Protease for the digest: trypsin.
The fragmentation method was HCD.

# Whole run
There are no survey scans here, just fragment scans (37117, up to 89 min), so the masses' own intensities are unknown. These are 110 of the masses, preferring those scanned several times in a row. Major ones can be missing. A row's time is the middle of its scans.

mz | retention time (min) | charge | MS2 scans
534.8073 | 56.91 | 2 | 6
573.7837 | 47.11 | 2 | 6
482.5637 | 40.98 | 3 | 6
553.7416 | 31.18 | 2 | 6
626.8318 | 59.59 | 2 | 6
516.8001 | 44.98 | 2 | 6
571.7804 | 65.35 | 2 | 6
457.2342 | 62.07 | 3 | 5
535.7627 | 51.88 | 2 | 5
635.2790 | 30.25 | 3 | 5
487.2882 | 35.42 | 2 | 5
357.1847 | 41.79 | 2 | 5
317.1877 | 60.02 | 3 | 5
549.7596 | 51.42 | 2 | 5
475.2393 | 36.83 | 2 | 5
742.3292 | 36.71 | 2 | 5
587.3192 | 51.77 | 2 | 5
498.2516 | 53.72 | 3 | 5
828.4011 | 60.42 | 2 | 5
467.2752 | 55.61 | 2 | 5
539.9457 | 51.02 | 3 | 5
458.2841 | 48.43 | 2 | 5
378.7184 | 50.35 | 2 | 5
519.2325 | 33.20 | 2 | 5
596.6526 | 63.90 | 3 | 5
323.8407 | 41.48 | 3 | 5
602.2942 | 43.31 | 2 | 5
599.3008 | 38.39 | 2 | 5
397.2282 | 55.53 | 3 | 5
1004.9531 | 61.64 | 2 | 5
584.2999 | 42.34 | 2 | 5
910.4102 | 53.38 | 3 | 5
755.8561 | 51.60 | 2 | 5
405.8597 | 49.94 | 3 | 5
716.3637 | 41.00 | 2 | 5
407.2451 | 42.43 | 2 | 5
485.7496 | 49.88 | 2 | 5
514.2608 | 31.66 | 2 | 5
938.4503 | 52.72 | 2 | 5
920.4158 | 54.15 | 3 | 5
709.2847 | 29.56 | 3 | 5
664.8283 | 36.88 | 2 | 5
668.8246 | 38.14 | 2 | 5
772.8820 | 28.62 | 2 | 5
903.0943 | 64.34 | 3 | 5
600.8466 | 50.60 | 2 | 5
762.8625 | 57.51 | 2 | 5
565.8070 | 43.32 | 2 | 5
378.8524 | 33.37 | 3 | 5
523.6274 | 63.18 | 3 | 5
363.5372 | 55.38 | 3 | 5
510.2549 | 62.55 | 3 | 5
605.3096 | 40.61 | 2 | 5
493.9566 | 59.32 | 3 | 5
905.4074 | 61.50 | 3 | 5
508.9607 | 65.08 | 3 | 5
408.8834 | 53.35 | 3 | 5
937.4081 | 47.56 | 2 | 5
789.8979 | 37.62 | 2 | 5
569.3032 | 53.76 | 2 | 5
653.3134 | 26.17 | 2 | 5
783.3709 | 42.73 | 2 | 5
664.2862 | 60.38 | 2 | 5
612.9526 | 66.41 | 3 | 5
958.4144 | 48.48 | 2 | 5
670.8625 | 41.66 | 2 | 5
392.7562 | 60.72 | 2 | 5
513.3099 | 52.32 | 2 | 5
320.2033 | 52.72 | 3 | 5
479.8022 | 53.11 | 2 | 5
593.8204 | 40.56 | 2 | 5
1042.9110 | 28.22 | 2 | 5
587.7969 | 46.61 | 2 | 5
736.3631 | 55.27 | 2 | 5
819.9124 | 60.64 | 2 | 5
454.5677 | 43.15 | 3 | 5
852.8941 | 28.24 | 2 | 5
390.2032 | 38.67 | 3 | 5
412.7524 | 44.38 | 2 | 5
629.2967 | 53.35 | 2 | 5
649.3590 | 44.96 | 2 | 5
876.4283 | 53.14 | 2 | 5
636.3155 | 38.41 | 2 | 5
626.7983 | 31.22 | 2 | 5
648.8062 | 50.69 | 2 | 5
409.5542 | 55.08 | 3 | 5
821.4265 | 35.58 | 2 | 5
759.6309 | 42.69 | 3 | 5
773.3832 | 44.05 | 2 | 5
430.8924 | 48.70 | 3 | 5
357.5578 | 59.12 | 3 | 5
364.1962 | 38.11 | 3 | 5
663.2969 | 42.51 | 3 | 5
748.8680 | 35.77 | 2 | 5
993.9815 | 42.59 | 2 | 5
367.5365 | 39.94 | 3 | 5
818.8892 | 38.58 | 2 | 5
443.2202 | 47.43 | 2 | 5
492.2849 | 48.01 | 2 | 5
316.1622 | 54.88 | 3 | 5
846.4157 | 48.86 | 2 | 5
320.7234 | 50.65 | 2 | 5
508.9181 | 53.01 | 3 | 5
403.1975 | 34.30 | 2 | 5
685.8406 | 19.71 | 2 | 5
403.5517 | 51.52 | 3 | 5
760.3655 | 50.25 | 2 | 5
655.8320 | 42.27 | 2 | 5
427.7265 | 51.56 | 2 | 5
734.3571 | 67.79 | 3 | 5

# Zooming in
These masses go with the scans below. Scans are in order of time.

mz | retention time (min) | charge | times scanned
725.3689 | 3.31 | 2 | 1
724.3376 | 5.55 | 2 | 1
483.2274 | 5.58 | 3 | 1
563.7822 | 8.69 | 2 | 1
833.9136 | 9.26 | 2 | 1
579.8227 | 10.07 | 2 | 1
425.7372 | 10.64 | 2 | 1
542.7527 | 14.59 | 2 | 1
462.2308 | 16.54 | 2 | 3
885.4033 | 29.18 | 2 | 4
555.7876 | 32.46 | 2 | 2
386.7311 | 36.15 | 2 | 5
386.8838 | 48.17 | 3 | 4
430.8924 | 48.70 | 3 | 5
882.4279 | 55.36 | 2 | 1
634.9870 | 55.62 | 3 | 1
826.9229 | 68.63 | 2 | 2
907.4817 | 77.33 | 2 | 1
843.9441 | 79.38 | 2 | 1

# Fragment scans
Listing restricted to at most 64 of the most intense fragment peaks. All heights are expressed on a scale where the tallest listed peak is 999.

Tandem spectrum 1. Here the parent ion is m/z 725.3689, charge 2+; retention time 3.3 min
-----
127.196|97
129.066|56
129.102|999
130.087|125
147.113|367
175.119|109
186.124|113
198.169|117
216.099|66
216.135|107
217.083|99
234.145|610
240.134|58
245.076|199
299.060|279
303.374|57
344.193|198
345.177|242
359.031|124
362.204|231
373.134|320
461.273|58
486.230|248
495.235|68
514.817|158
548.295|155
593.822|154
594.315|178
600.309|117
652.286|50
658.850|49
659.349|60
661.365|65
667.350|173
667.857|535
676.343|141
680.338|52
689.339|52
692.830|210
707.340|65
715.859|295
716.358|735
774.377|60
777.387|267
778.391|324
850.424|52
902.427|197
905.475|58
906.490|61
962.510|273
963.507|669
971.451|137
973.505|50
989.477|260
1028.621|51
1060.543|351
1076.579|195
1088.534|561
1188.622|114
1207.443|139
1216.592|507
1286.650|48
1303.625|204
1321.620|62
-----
Potential peptides:
* DRISQSSQSVQSK (98%)
Assigned peaks:
129.102 y1-H2O
130.087 y1-NH3
147.113 y1
216.099 int(SQ)
216.135 y2-H2O
234.145 y2
344.193 y3-H2O
345.177 y3-NH3
362.204 y3
461.273 y4
486.230 b9-H2O^2
495.235 b9^2
548.295 y5
600.309 b5
658.850 y12-H2O^2
659.349 y12-H2O^2 isotope
667.857 y12^2
716.358 precursor-H2O^2
774.377 b7
850.424 y8
902.427 b8
971.451 b9-H2O
989.477 b9
1060.543 a10
1088.534 b10
1216.592 b11
1303.625 b12

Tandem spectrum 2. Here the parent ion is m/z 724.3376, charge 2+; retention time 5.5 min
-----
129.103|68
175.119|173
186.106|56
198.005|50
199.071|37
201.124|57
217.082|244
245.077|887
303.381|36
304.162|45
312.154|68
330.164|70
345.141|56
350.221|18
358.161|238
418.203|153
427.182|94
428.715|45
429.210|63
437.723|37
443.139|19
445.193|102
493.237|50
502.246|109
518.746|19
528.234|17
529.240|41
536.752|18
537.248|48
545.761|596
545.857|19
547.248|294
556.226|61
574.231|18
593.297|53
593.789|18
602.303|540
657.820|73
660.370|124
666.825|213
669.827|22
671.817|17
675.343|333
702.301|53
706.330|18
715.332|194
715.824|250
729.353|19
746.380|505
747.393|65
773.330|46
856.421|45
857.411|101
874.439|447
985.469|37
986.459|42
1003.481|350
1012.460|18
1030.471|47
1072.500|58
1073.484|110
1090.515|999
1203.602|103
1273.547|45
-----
Potential peptides:
* DEISEQAKENER (99%)
Assigned peaks:
175.119 y1
201.124 int(IS)
217.082 a2
245.077 b2
304.162 y2
330.164 a3
345.141 int(SEQ)
358.161 b3
418.203 y3
427.182 b4-H2O
428.715 y7-H2O^2
429.210 y7-NH3^2
437.723 y7^2
445.193 b4
493.237 y8-H2O^2
502.246 y8^2
529.240 y4-H2O
536.752 y9-H2O^2
537.248 y9-NH3^2
545.761 y9^2
547.248 y4
556.226 b5-H2O
574.231 b5
593.297 y10-H2O^2
593.789 y10-NH3^2
602.303 y10^2
657.820 y11-H2O^2
666.825 y11^2
675.343 y5
702.301 b6
715.332 precursor-H2O^2
715.824 precursor-NH3^2
729.353 y6-NH3
746.380 y6
773.330 b7
856.421 y7-H2O
857.411 y7-NH3
874.439 y7
985.469 y8-H2O
986.459 y8-NH3
1003.481 y8
1012.460 b9-H2O
1030.471 b9
1072.500 y9-H2O
1073.484 y9-NH3
1090.515 y9
1203.602 y10
1273.547 b11

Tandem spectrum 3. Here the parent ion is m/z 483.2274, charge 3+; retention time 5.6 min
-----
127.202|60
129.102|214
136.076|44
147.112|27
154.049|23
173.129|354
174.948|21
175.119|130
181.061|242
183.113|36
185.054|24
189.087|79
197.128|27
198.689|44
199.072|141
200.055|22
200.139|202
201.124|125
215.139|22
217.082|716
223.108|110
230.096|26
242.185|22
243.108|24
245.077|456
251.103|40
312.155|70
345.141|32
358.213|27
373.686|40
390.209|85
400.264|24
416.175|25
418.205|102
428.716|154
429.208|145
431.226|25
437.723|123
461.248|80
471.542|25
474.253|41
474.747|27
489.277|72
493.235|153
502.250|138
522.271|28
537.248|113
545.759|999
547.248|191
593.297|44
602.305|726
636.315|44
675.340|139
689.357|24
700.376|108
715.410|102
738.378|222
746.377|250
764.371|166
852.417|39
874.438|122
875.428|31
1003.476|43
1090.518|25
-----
Same neutral mass as scan 2, at another charge and at about the same time. The peaks in common include that scan's y6, y7, y7^2, y8, y8^2, y9, y9^2 and y10^2.
Potential peptides:
* DEISEQAKENER (99%)
Assigned peaks:
173.129 int(IS-CO)
175.119 y1
183.113 int(IS-H2O)
200.139 int(AK)
201.124 int(IS)
217.082 a2
245.077 b2
345.141 int(SEQ)
416.175 int(SEQA)
418.205 y3
428.716 y7-H2O^2
429.208 y7-NH3^2
437.723 y7^2
493.235 y8-H2O^2
502.250 y8^2
537.248 y9-NH3^2
545.759 y9^2
547.248 y4
593.297 y10-H2O^2
602.305 y10^2
675.340 y5
746.377 y6
874.438 y7
1003.476 y8
1090.518 y9

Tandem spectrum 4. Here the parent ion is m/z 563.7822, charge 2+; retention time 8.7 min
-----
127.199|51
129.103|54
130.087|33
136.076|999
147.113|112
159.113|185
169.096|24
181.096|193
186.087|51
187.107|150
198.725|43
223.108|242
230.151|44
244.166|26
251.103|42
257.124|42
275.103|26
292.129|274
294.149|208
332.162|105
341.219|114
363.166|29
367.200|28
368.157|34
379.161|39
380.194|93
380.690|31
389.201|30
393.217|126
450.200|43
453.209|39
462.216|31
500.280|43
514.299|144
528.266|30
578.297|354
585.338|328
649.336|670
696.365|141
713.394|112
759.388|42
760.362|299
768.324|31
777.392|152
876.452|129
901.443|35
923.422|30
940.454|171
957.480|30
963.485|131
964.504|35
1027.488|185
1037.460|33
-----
Potential peptides:
* VSYQAGQVM(+15.99)K (99%)
Assigned peaks:
129.103 y1-H2O
130.087 y1-NH3
136.076 imm(Y)
147.113 y1
159.113 a2
169.096 b2-H2O
186.087 int(GQ)
187.107 b2
223.108 int(SY-CO)
230.151 y2-CH4SO
251.103 int(SY)
257.124 int(QAG)
292.129 int(YQ)
294.149 y2
332.162 b3-H2O
363.166 int(YQA)
379.161 int(SYQ)
380.690 y7-NH3^2
389.201 y7^2
393.217 y3
450.200 int(SYQA)
462.216 y8-NH3^2
514.299 y5-CH4SO
578.297 y5
585.338 y6-CH4SO
649.336 y6
713.394 y7-CH4SO
760.362 y7-NH3
777.392 y7
876.452 y8-CH4SO
923.422 y8-NH3
940.454 y8
963.485 y9-CH4SO
1027.488 y9

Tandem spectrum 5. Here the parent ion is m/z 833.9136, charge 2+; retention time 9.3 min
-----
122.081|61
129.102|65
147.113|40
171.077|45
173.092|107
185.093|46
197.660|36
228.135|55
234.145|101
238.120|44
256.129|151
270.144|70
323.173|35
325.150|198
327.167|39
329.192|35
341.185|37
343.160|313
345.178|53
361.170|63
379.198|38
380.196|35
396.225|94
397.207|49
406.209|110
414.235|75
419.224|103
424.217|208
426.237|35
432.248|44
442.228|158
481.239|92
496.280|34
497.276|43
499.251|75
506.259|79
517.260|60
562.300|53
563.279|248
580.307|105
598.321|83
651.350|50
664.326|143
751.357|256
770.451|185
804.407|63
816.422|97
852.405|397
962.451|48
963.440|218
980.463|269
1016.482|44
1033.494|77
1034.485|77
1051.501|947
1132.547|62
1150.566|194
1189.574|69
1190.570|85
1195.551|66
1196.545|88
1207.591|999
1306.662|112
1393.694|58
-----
Potential peptides:
* ATTSVGVAQTSTGSGQSK (99%)
Assigned peaks:
129.102 y1-H2O
147.113 y1
173.092 b2
228.135 int(GVA)
234.145 y2
256.129 b3-H2O
343.160 b4-H2O
345.178 y3-NH3
361.170 b4
419.224 y4
442.228 b5-H2O
499.251 b6-H2O
506.259 y5
517.260 b6
563.279 y6
598.321 b7-H2O
664.326 y7
751.357 y8
852.405 y9
962.451 y10-H2O
963.440 y10-NH3
980.463 y10
1033.494 y11-H2O
1034.485 y11-NH3
1051.501 y11
1132.547 y12-H2O
1150.566 y12
1189.574 y13-H2O
1190.570 y13-NH3
1207.591 y13
1306.662 y14
1393.694 y15

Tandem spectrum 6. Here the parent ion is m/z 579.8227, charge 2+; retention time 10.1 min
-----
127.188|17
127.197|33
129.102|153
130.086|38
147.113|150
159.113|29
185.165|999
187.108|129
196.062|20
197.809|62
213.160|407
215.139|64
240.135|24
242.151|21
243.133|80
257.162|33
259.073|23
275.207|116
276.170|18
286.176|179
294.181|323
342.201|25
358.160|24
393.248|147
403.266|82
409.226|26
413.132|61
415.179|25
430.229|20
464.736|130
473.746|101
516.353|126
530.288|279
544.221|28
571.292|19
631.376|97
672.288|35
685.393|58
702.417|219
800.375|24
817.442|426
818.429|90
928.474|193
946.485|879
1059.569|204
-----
Potential peptides:
* VLEDADLQKK (99%)
Assigned peaks:
129.102 y1-H2O
130.086 y1-NH3
147.113 y1
185.165 a2
213.160 b2
215.139 int(LE-CO)
242.151 int(LQ)
243.133 int(LE)
257.162 int(QK)
275.207 y2
342.201 b3
358.160 int(LED)
403.266 y3
409.226 y7^2
415.179 int(DADL)
464.736 y8-H2O^2
473.746 y8^2
516.353 y4
530.288 y9^2
631.376 y5
685.393 y6-NH3
702.417 y6
817.442 y7
928.474 y8-H2O
946.485 y8
1059.569 y9

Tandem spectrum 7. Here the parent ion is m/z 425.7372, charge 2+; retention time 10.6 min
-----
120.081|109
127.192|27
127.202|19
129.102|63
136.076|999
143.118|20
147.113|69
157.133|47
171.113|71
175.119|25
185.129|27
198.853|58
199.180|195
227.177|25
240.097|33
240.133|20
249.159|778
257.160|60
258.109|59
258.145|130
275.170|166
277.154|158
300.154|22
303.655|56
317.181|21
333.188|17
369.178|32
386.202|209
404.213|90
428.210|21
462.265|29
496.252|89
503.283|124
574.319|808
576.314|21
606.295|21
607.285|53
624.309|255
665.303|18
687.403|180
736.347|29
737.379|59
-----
Potential peptides:
* YLAVEQK (99%)
Assigned peaks:
129.102 y1-H2O
136.076 imm(Y)
143.118 int(AV-CO)
147.113 y1
157.133 int(LA-CO)
171.113 int(AV)
185.129 int(LA)
240.097 int(EQ-H2O)
249.159 a2
257.160 y2-H2O
258.109 int(EQ)
258.145 y2-NH3
275.170 y2
277.154 b2
300.154 int(AVE)
386.202 y3-H2O
404.213 y3
428.210 int(AVEQ)
503.283 y4
574.319 y5
687.403 y6

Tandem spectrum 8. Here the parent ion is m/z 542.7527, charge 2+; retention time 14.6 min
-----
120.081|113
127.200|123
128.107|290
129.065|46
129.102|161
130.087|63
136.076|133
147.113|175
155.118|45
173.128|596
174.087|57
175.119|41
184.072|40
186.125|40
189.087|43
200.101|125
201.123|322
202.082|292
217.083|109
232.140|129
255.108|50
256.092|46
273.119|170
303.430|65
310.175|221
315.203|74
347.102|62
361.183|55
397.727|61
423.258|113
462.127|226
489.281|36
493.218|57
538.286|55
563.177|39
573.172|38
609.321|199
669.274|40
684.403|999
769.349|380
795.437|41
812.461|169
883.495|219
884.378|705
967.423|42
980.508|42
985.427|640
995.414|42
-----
Potential peptides:
* VTDC(+57.02)ADIYK (99%)
Assigned peaks:
129.102 y1-H2O
130.087 y1-NH3
136.076 imm(Y)
147.113 y1
173.128 a2
189.087 int(TD-CO)
201.123 b2
217.083 int(TD)
310.175 y2
347.102 int(DC(+57.02)A)
423.258 y3
462.127 int(DC(+57.02)AD)
493.218 y8^2
538.286 y4
609.321 y5
769.349 y6
884.378 y7
967.423 y8-H2O
985.427 y8
Likely also present: NSAQPLIEGR, 2+, precursor 542.79. Ions: y1 175.119, b2 202.082, y2 232.140, b3 273.119, y3 361.183, y6 684.403, y7 812.461, y8 883.495

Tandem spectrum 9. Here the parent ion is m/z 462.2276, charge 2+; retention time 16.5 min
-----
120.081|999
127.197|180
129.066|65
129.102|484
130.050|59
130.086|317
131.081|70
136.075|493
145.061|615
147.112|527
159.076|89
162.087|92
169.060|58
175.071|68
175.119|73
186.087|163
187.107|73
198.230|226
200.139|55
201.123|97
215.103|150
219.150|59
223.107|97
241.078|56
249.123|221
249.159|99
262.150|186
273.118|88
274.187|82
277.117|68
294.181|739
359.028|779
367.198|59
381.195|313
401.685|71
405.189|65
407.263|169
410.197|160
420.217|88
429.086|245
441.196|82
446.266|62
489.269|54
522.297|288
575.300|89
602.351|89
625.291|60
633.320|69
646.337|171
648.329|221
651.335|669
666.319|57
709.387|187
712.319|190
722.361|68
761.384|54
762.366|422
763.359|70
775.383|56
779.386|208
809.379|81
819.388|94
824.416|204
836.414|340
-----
Potential peptides:
* SGQEDIFK (99%)
Assigned peaks:
120.081 imm(F)
129.102 y1-H2O
130.086 y1-NH3
145.061 b2
147.112 y1
186.087 int(GQ)
273.118 b3
294.181 y2
381.195 y6-H2O^2
407.263 y3
410.197 y7-NH3^2
522.297 y4
633.320 y5-H2O
651.335 y5
761.384 y6-H2O
762.366 y6-NH3
779.386 y6
819.388 y7-NH3
836.414 y7

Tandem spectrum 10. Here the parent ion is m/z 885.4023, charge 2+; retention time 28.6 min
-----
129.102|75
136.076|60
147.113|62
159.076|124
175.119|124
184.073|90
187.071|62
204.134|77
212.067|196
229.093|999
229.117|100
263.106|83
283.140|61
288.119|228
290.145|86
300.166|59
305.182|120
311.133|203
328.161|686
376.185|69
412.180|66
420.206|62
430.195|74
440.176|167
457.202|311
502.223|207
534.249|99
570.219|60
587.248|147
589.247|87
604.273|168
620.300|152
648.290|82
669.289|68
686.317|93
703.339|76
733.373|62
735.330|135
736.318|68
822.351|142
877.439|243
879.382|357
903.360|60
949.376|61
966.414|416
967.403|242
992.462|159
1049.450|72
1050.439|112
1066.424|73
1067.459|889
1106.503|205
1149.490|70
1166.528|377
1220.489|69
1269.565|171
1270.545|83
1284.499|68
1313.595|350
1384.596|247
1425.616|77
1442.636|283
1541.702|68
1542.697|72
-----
Potential peptides:
* NNVEFVTSGSSNNDTGK (99%)
Assigned peaks:
129.102 y1-H2O
147.113 y1
159.076 int(TG)
204.134 y2
212.067 b2-NH3
229.093 b2
229.117 int(VE)
300.166 a3
305.182 y3
311.133 b3-NH3
328.161 b3
376.185 int(VEF)
420.206 y4
440.176 b4-NH3
457.202 b4
534.249 y5
587.248 b5-NH3
604.273 b5
648.290 y6
686.317 b6-NH3
703.339 b6
735.330 y7
822.351 y8
879.382 y9
949.376 y10-NH3
966.414 y10
1049.450 y11-H2O
1050.439 y11-NH3
1067.459 y11
1149.490 y12-NH3
1166.528 y12
1313.595 y13
1425.616 y14-NH3
1442.636 y14
1541.702 y15
1542.697 y15 isotope

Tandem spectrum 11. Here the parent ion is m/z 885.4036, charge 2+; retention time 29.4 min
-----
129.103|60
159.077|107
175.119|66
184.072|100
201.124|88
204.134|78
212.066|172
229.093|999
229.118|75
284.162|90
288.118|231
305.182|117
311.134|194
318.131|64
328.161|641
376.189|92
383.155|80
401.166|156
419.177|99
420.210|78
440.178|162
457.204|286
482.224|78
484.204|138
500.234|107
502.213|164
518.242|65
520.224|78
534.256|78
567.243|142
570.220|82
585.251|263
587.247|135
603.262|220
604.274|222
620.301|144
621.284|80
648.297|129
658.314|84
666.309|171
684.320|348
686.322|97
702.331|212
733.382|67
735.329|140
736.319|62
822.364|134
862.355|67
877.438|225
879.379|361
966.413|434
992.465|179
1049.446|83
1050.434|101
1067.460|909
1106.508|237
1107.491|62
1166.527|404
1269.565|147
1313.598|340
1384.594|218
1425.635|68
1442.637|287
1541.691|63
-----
Same precursor as scan 10. The peaks in common include scan 10's y7, y8, y9, y10, y11, y12, y13 and y14.
Potential peptides:
* NNVEFVTSGSSNNDTGK (99%)
Assigned peaks:
129.103 y1-H2O
159.077 int(TG)
201.124 int(VT)
204.134 y2
212.066 b2-NH3
229.093 b2
229.118 int(VE)
305.182 y3
311.134 b3-NH3
328.161 b3
376.189 int(VEF)
420.210 y4
440.178 b4-NH3
457.204 b4
534.256 y5
587.247 b5-NH3
604.274 b5
648.297 y6
686.322 b6-NH3
735.329 y7
822.364 y8
862.355 y9-NH3
879.379 y9
966.413 y10
1049.446 y11-H2O
1050.434 y11-NH3
1067.460 y11
1166.527 y12
1313.598 y13
1442.637 y14

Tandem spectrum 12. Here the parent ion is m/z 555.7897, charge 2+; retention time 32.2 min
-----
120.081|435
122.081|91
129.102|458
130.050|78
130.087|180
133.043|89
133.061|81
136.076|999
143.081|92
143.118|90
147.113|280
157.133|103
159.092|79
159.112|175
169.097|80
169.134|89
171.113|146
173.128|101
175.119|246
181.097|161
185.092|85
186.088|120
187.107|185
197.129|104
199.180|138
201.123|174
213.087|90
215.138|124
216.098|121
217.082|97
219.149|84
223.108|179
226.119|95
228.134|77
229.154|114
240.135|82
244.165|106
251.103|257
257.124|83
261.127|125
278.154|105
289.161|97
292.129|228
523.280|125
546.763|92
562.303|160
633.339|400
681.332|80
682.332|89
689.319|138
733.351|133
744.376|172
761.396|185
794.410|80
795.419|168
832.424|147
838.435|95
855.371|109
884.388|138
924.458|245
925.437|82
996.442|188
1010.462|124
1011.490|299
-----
Compared with scan 4, the neutral mass is about 15.98 Da lighter. Shared peaks include scan 4's b2 and y1. Shifted by that mass: that scan's y5 to 562.303, y6 to 633.339, y7 to 761.396, y8 to 924.458, y9 to 1011.490.
Potential peptides:
* VSYQAGQVMK (90%)
Assigned peaks:
129.102 y1-H2O
130.087 y1-NH3
136.076 imm(Y)
147.113 y1
159.112 a2
169.097 b2-H2O
187.107 b2
257.124 int(QAG)
261.127 y2-NH3
278.154 y2
562.303 y5
633.339 y6
744.376 y7-NH3
761.396 y7
924.458 y8
1011.490 y9

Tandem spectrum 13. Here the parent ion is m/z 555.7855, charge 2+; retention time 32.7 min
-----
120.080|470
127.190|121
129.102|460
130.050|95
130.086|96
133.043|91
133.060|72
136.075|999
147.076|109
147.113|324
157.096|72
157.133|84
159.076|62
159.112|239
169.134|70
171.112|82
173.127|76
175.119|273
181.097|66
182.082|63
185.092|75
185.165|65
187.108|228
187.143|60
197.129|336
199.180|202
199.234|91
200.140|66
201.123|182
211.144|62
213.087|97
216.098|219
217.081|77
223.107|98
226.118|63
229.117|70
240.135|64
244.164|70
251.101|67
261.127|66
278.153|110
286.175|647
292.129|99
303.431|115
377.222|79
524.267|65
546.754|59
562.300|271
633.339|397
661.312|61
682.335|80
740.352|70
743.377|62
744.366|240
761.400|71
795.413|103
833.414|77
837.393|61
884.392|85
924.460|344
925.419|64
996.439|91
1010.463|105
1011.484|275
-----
Same precursor as scan 12 and at about the same time. Recurring here: that scan's b2, y1, y2, y5, y6, y7, y8 and y9.
Potential peptides:
* VSYQAGQVMK (99%)
Assigned peaks:
129.102 y1-H2O
130.086 y1-NH3
136.075 imm(Y)
147.113 y1
159.112 a2
187.108 b2
261.127 y2-NH3
278.153 y2
377.222 y3
562.300 y5
633.339 y6
744.366 y7-NH3
761.400 y7
833.414 b8
924.460 y8
1011.484 y9

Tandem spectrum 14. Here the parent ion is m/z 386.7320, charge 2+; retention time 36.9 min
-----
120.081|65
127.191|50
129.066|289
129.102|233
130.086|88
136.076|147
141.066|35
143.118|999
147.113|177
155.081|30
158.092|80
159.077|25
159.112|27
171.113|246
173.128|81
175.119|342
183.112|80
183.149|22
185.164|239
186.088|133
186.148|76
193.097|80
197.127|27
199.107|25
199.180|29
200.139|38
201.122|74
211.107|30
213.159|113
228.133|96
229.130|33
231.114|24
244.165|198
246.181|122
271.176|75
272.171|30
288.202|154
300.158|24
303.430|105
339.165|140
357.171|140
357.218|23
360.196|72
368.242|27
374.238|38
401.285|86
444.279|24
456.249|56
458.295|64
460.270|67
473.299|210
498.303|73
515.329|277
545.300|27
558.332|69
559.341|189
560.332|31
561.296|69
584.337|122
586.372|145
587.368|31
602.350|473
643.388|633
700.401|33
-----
Potential peptides: unidentified

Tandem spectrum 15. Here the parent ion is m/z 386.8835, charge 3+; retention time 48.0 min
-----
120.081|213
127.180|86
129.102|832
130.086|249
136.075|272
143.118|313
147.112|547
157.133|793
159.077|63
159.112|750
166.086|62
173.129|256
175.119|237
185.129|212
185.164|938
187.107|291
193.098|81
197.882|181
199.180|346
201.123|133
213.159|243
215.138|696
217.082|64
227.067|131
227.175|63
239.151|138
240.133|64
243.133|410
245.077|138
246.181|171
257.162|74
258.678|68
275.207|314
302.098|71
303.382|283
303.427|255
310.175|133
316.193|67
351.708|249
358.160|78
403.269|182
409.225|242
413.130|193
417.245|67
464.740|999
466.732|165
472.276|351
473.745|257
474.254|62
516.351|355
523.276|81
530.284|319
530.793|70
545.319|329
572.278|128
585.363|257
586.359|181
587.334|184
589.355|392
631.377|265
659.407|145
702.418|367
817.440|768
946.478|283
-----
Same neutral mass as scan 6, at another charge, but 38 min later. Recurring here: that scan's y4, y5, y6, y7, y7^2, y8, y8^2 and y9^2.
Potential peptides:
* VLEDADLQKK (99%)
Assigned peaks:
129.102 y1-H2O
130.086 y1-NH3
147.112 y1
185.164 a2
213.159 b2
258.678 y4^2
275.207 y2
302.098 int(DAD)
316.193 y5^2
351.708 y6^2
358.160 int(LED)
403.269 y3
409.225 y7^2
464.740 y8-H2O^2
473.745 y8^2
516.351 y4
530.284 y9^2
631.377 y5
702.418 y6
817.440 y7
946.478 y8

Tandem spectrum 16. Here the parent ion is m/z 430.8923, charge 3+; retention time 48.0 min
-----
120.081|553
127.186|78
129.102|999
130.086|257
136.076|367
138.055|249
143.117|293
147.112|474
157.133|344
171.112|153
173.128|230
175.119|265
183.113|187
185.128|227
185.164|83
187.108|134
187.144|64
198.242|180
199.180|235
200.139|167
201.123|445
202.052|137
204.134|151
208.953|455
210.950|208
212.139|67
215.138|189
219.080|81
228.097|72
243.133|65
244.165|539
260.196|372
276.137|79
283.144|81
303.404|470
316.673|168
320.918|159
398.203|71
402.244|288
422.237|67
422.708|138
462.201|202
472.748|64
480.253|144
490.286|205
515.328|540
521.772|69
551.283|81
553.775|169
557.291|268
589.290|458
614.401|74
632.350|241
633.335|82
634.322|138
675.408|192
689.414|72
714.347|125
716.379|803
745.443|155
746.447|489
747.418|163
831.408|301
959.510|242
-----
Potential peptides:
* IAM(+15.99)KDPETELK (99%)
Assigned peaks:
129.102 y1-H2O
130.086 y1-NH3
147.112 y1
157.133 a2
185.128 b2
260.196 y2
462.201 int(AM(+15.99)KD)
480.253 y8^2
490.286 y4
521.772 y9-CH4SO^2
553.775 y9^2
557.291 y10-CH4SO^2
589.290 y10^2
716.379 y6
831.408 y7
959.510 y8

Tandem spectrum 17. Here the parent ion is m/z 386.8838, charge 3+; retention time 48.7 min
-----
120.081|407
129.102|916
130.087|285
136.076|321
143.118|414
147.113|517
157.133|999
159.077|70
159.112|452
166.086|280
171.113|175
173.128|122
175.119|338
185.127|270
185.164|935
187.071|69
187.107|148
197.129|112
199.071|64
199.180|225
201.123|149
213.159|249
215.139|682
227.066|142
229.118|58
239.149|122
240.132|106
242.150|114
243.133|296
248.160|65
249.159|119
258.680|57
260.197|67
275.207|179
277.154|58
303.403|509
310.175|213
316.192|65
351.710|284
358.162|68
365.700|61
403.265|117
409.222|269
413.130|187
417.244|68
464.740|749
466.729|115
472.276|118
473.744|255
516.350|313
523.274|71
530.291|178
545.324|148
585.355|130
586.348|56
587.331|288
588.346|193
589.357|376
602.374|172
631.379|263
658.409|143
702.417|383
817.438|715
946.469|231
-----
Same precursor as scan 15. Recurring here: scan 15's y5, y5^2, y6, y6^2, y7, y7^2, y8^2 and y9^2.
Potential peptides:
* VLEDADLQKK (99%)
Assigned peaks:
129.102 y1-H2O
130.087 y1-NH3
147.113 y1
185.164 a2
213.159 b2
258.680 y4^2
275.207 y2
316.192 y5^2
351.710 y6^2
358.162 int(LED)
403.265 y3
409.222 y7^2
464.740 y8-H2O^2
473.744 y8^2
516.350 y4
530.291 y9^2
631.379 y5
702.417 y6
817.438 y7

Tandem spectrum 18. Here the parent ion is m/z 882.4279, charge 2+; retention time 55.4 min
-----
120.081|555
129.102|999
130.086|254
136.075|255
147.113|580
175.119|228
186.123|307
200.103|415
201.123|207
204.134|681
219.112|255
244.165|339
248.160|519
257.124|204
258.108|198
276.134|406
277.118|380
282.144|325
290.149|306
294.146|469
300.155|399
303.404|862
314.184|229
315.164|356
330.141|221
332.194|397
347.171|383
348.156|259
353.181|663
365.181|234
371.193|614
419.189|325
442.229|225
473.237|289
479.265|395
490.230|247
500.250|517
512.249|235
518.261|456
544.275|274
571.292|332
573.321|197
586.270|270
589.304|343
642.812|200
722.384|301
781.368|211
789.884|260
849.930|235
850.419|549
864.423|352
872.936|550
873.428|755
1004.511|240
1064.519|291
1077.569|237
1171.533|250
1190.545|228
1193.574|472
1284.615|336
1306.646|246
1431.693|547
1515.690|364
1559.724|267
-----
Potential peptides:
* SNQQLENDLSLM(+15.99)DIK (90%)
Assigned peaks:
129.102 y1-H2O
130.086 y1-NH3
147.113 y1
330.141 b3
571.292 b5
722.384 y6
873.428 precursor-H2O^2
1064.519 y9
1193.574 y10
1306.646 y11

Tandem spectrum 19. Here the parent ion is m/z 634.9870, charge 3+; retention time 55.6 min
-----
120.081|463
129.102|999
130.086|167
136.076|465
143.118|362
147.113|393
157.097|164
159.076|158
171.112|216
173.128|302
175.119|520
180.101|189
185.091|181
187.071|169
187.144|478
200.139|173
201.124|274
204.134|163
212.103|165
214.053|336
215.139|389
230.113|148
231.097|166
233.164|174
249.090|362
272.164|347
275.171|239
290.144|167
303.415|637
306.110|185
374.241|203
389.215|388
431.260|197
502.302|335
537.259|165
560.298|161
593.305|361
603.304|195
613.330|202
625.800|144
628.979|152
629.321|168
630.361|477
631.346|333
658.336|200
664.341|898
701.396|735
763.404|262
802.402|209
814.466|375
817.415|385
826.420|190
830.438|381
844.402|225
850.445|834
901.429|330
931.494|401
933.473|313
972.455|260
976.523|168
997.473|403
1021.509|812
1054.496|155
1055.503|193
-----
Potential peptides:
* KASEELGEGATEAQIVDR (99%)
Assigned peaks:
175.119 y1
200.139 b2
212.103 int(GAT-H2O)
230.113 int(GAT)
290.144 y2
389.215 y3
502.302 y4
537.259 b11^2
613.330 y5-NH3
628.979 precursor-H2O^3
629.321 precursor-NH3^3
630.361 y5
658.336 b6
701.396 y6
830.438 y7
844.402 b8
901.429 b9
931.494 y8
972.455 b10
1055.503 b11-H2O
Likely also present: TM(+15.99)GFWAEGVAGK, 2+, precursor 635.30. Ions: y1 147.113, y2 204.134, b2 249.090, y3 275.171, b3 306.110, y4 374.241, y5 431.260, y7 631.346, y10 1021.509

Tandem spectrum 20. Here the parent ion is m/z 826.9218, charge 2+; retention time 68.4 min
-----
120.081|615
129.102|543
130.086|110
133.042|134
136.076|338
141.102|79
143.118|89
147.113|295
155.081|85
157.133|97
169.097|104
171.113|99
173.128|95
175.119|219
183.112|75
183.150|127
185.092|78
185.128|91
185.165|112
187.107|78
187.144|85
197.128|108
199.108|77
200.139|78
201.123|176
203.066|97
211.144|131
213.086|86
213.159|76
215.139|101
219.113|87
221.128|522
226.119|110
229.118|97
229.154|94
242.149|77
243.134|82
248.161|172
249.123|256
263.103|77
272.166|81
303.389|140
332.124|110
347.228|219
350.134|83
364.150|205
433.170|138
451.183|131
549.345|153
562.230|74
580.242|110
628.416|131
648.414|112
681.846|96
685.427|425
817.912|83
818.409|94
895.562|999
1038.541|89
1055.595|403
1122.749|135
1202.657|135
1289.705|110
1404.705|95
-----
Potential peptides:
* TFDSFC(+57.02)PIGPAIVTK (99%)
Assigned peaks:
120.081 imm(F)
129.102 y1-H2O
130.086 y1-NH3
133.042 imm(C(cam))
141.102 int(PA-CO)
143.118 int(IG-CO)
147.113 y1
155.081 int(GP)
157.133 int(AI-CO)
169.097 int(PA)
171.113 int(IG)
173.128 int(VT-CO)
183.112 int(VT-H2O)
183.150 int(PI-CO)
185.128 int(AI)
185.165 int(IV-CO)
201.123 int(VT)
203.066 int(DS)
211.144 int(PI)
213.159 int(IV)
221.128 a2
226.119 int(GPA)
248.161 y2
249.123 b2
263.103 int(FD)
332.124 int(FDS-H2O)
347.228 y3
350.134 int(FDS)
364.150 b3
433.170 b4-H2O
451.183 b4
580.242 b5-H2O
685.427 y7
817.912 precursor-H2O^2
818.409 precursor-NH3^2
895.562 y9
1055.595 y10
1202.657 y11
1289.705 y12
1404.705 y13

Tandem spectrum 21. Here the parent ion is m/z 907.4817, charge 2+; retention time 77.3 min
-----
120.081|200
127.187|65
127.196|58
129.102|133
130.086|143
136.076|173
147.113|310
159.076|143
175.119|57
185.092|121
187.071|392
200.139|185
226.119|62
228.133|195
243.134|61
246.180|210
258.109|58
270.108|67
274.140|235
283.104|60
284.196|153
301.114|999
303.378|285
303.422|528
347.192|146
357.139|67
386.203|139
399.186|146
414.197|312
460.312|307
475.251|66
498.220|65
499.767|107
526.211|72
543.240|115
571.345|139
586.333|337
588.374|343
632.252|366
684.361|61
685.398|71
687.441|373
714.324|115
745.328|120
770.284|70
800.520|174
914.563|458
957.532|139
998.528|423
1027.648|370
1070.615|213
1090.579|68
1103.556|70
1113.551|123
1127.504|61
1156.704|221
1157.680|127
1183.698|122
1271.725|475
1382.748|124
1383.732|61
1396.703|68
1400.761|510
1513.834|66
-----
Potential peptides:
* DANLEDELNLVQTIVK (99%)
Assigned peaks:
129.102 y1-H2O
130.086 y1-NH3
147.113 y1
159.076 a2
187.071 b2
200.139 int(NL-CO)
228.133 int(NL)
243.134 int(LE)
246.180 y2
283.104 b3-H2O
301.114 b3
386.203 a4
414.197 b4
460.312 y4
526.211 b5-NH3
543.240 b5
571.345 y5-NH3
588.374 y5
687.441 y6
770.284 b7-NH3
800.520 y7
914.563 y8
1027.648 y9
1156.704 y10
1271.725 y11
1382.748 y12-H2O
1383.732 y12-NH3
1400.761 y12
1513.834 y13

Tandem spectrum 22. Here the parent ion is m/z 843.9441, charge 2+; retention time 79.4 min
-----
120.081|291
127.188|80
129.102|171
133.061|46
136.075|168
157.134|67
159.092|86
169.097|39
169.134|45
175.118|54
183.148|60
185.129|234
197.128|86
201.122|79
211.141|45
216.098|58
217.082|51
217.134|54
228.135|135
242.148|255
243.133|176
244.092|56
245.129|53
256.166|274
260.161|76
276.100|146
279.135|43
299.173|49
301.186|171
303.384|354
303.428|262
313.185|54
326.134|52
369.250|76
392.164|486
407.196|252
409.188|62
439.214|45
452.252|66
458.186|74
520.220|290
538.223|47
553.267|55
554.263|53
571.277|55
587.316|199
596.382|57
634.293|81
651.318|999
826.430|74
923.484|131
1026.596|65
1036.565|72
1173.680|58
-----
Potential peptides:
* ALAIQVDDPIPFM(+15.99)QL (99%)
Assigned peaks:
120.081 imm(F)
157.134 a2
185.129 b2
217.134 int(PF-CO)
228.135 int(QV)
242.148 y2-H2O
243.133 y2-NH3
245.129 int(PF)
256.166 b3
260.161 y2
276.100 int(M(+15.99)Q)
313.185 int(AIQ)
369.250 b4
392.164 int(PFM(+15.99))
407.196 y3
458.186 int(QVDD)
520.220 int(PFM(+15.99)Q)
554.263 y4
587.316 y5-CH4SO
596.382 b6
634.293 y5-NH3
651.318 y5
826.430 b8
923.484 b9
1036.565 b10

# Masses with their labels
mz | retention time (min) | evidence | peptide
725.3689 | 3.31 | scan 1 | DRISQSSQSVQSK
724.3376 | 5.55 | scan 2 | DEISEQAKENER
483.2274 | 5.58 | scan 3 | DEISEQAKENER
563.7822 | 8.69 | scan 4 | VSYQAGQVM(+15.99)K
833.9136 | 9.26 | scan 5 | ATTSVGVAQTSTGSGQSK
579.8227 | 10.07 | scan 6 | VLEDADLQKK
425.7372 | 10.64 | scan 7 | YLAVEQK
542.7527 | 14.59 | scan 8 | VTDC(+57.02)ADIYK
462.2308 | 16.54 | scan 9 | SGQEDIFK
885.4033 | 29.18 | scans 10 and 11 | NNVEFVTSGSSNNDTGK
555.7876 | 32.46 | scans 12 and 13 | VSYQAGQVMK
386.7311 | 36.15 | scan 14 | unassigned
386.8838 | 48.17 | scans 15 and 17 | VLEDADLQKK
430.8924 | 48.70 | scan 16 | IAM(+15.99)KDPETELK
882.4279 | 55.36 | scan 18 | SNQQLENDLSLM(+15.99)DIK
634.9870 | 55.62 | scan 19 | KASEELGEGATEAQIVDR
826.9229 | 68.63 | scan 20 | TFDSFC(+57.02)PIGPAIVTK
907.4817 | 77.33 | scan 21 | DANLEDELNLVQTIVK
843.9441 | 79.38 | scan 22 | ALAIQVDDPIPFM(+15.99)QL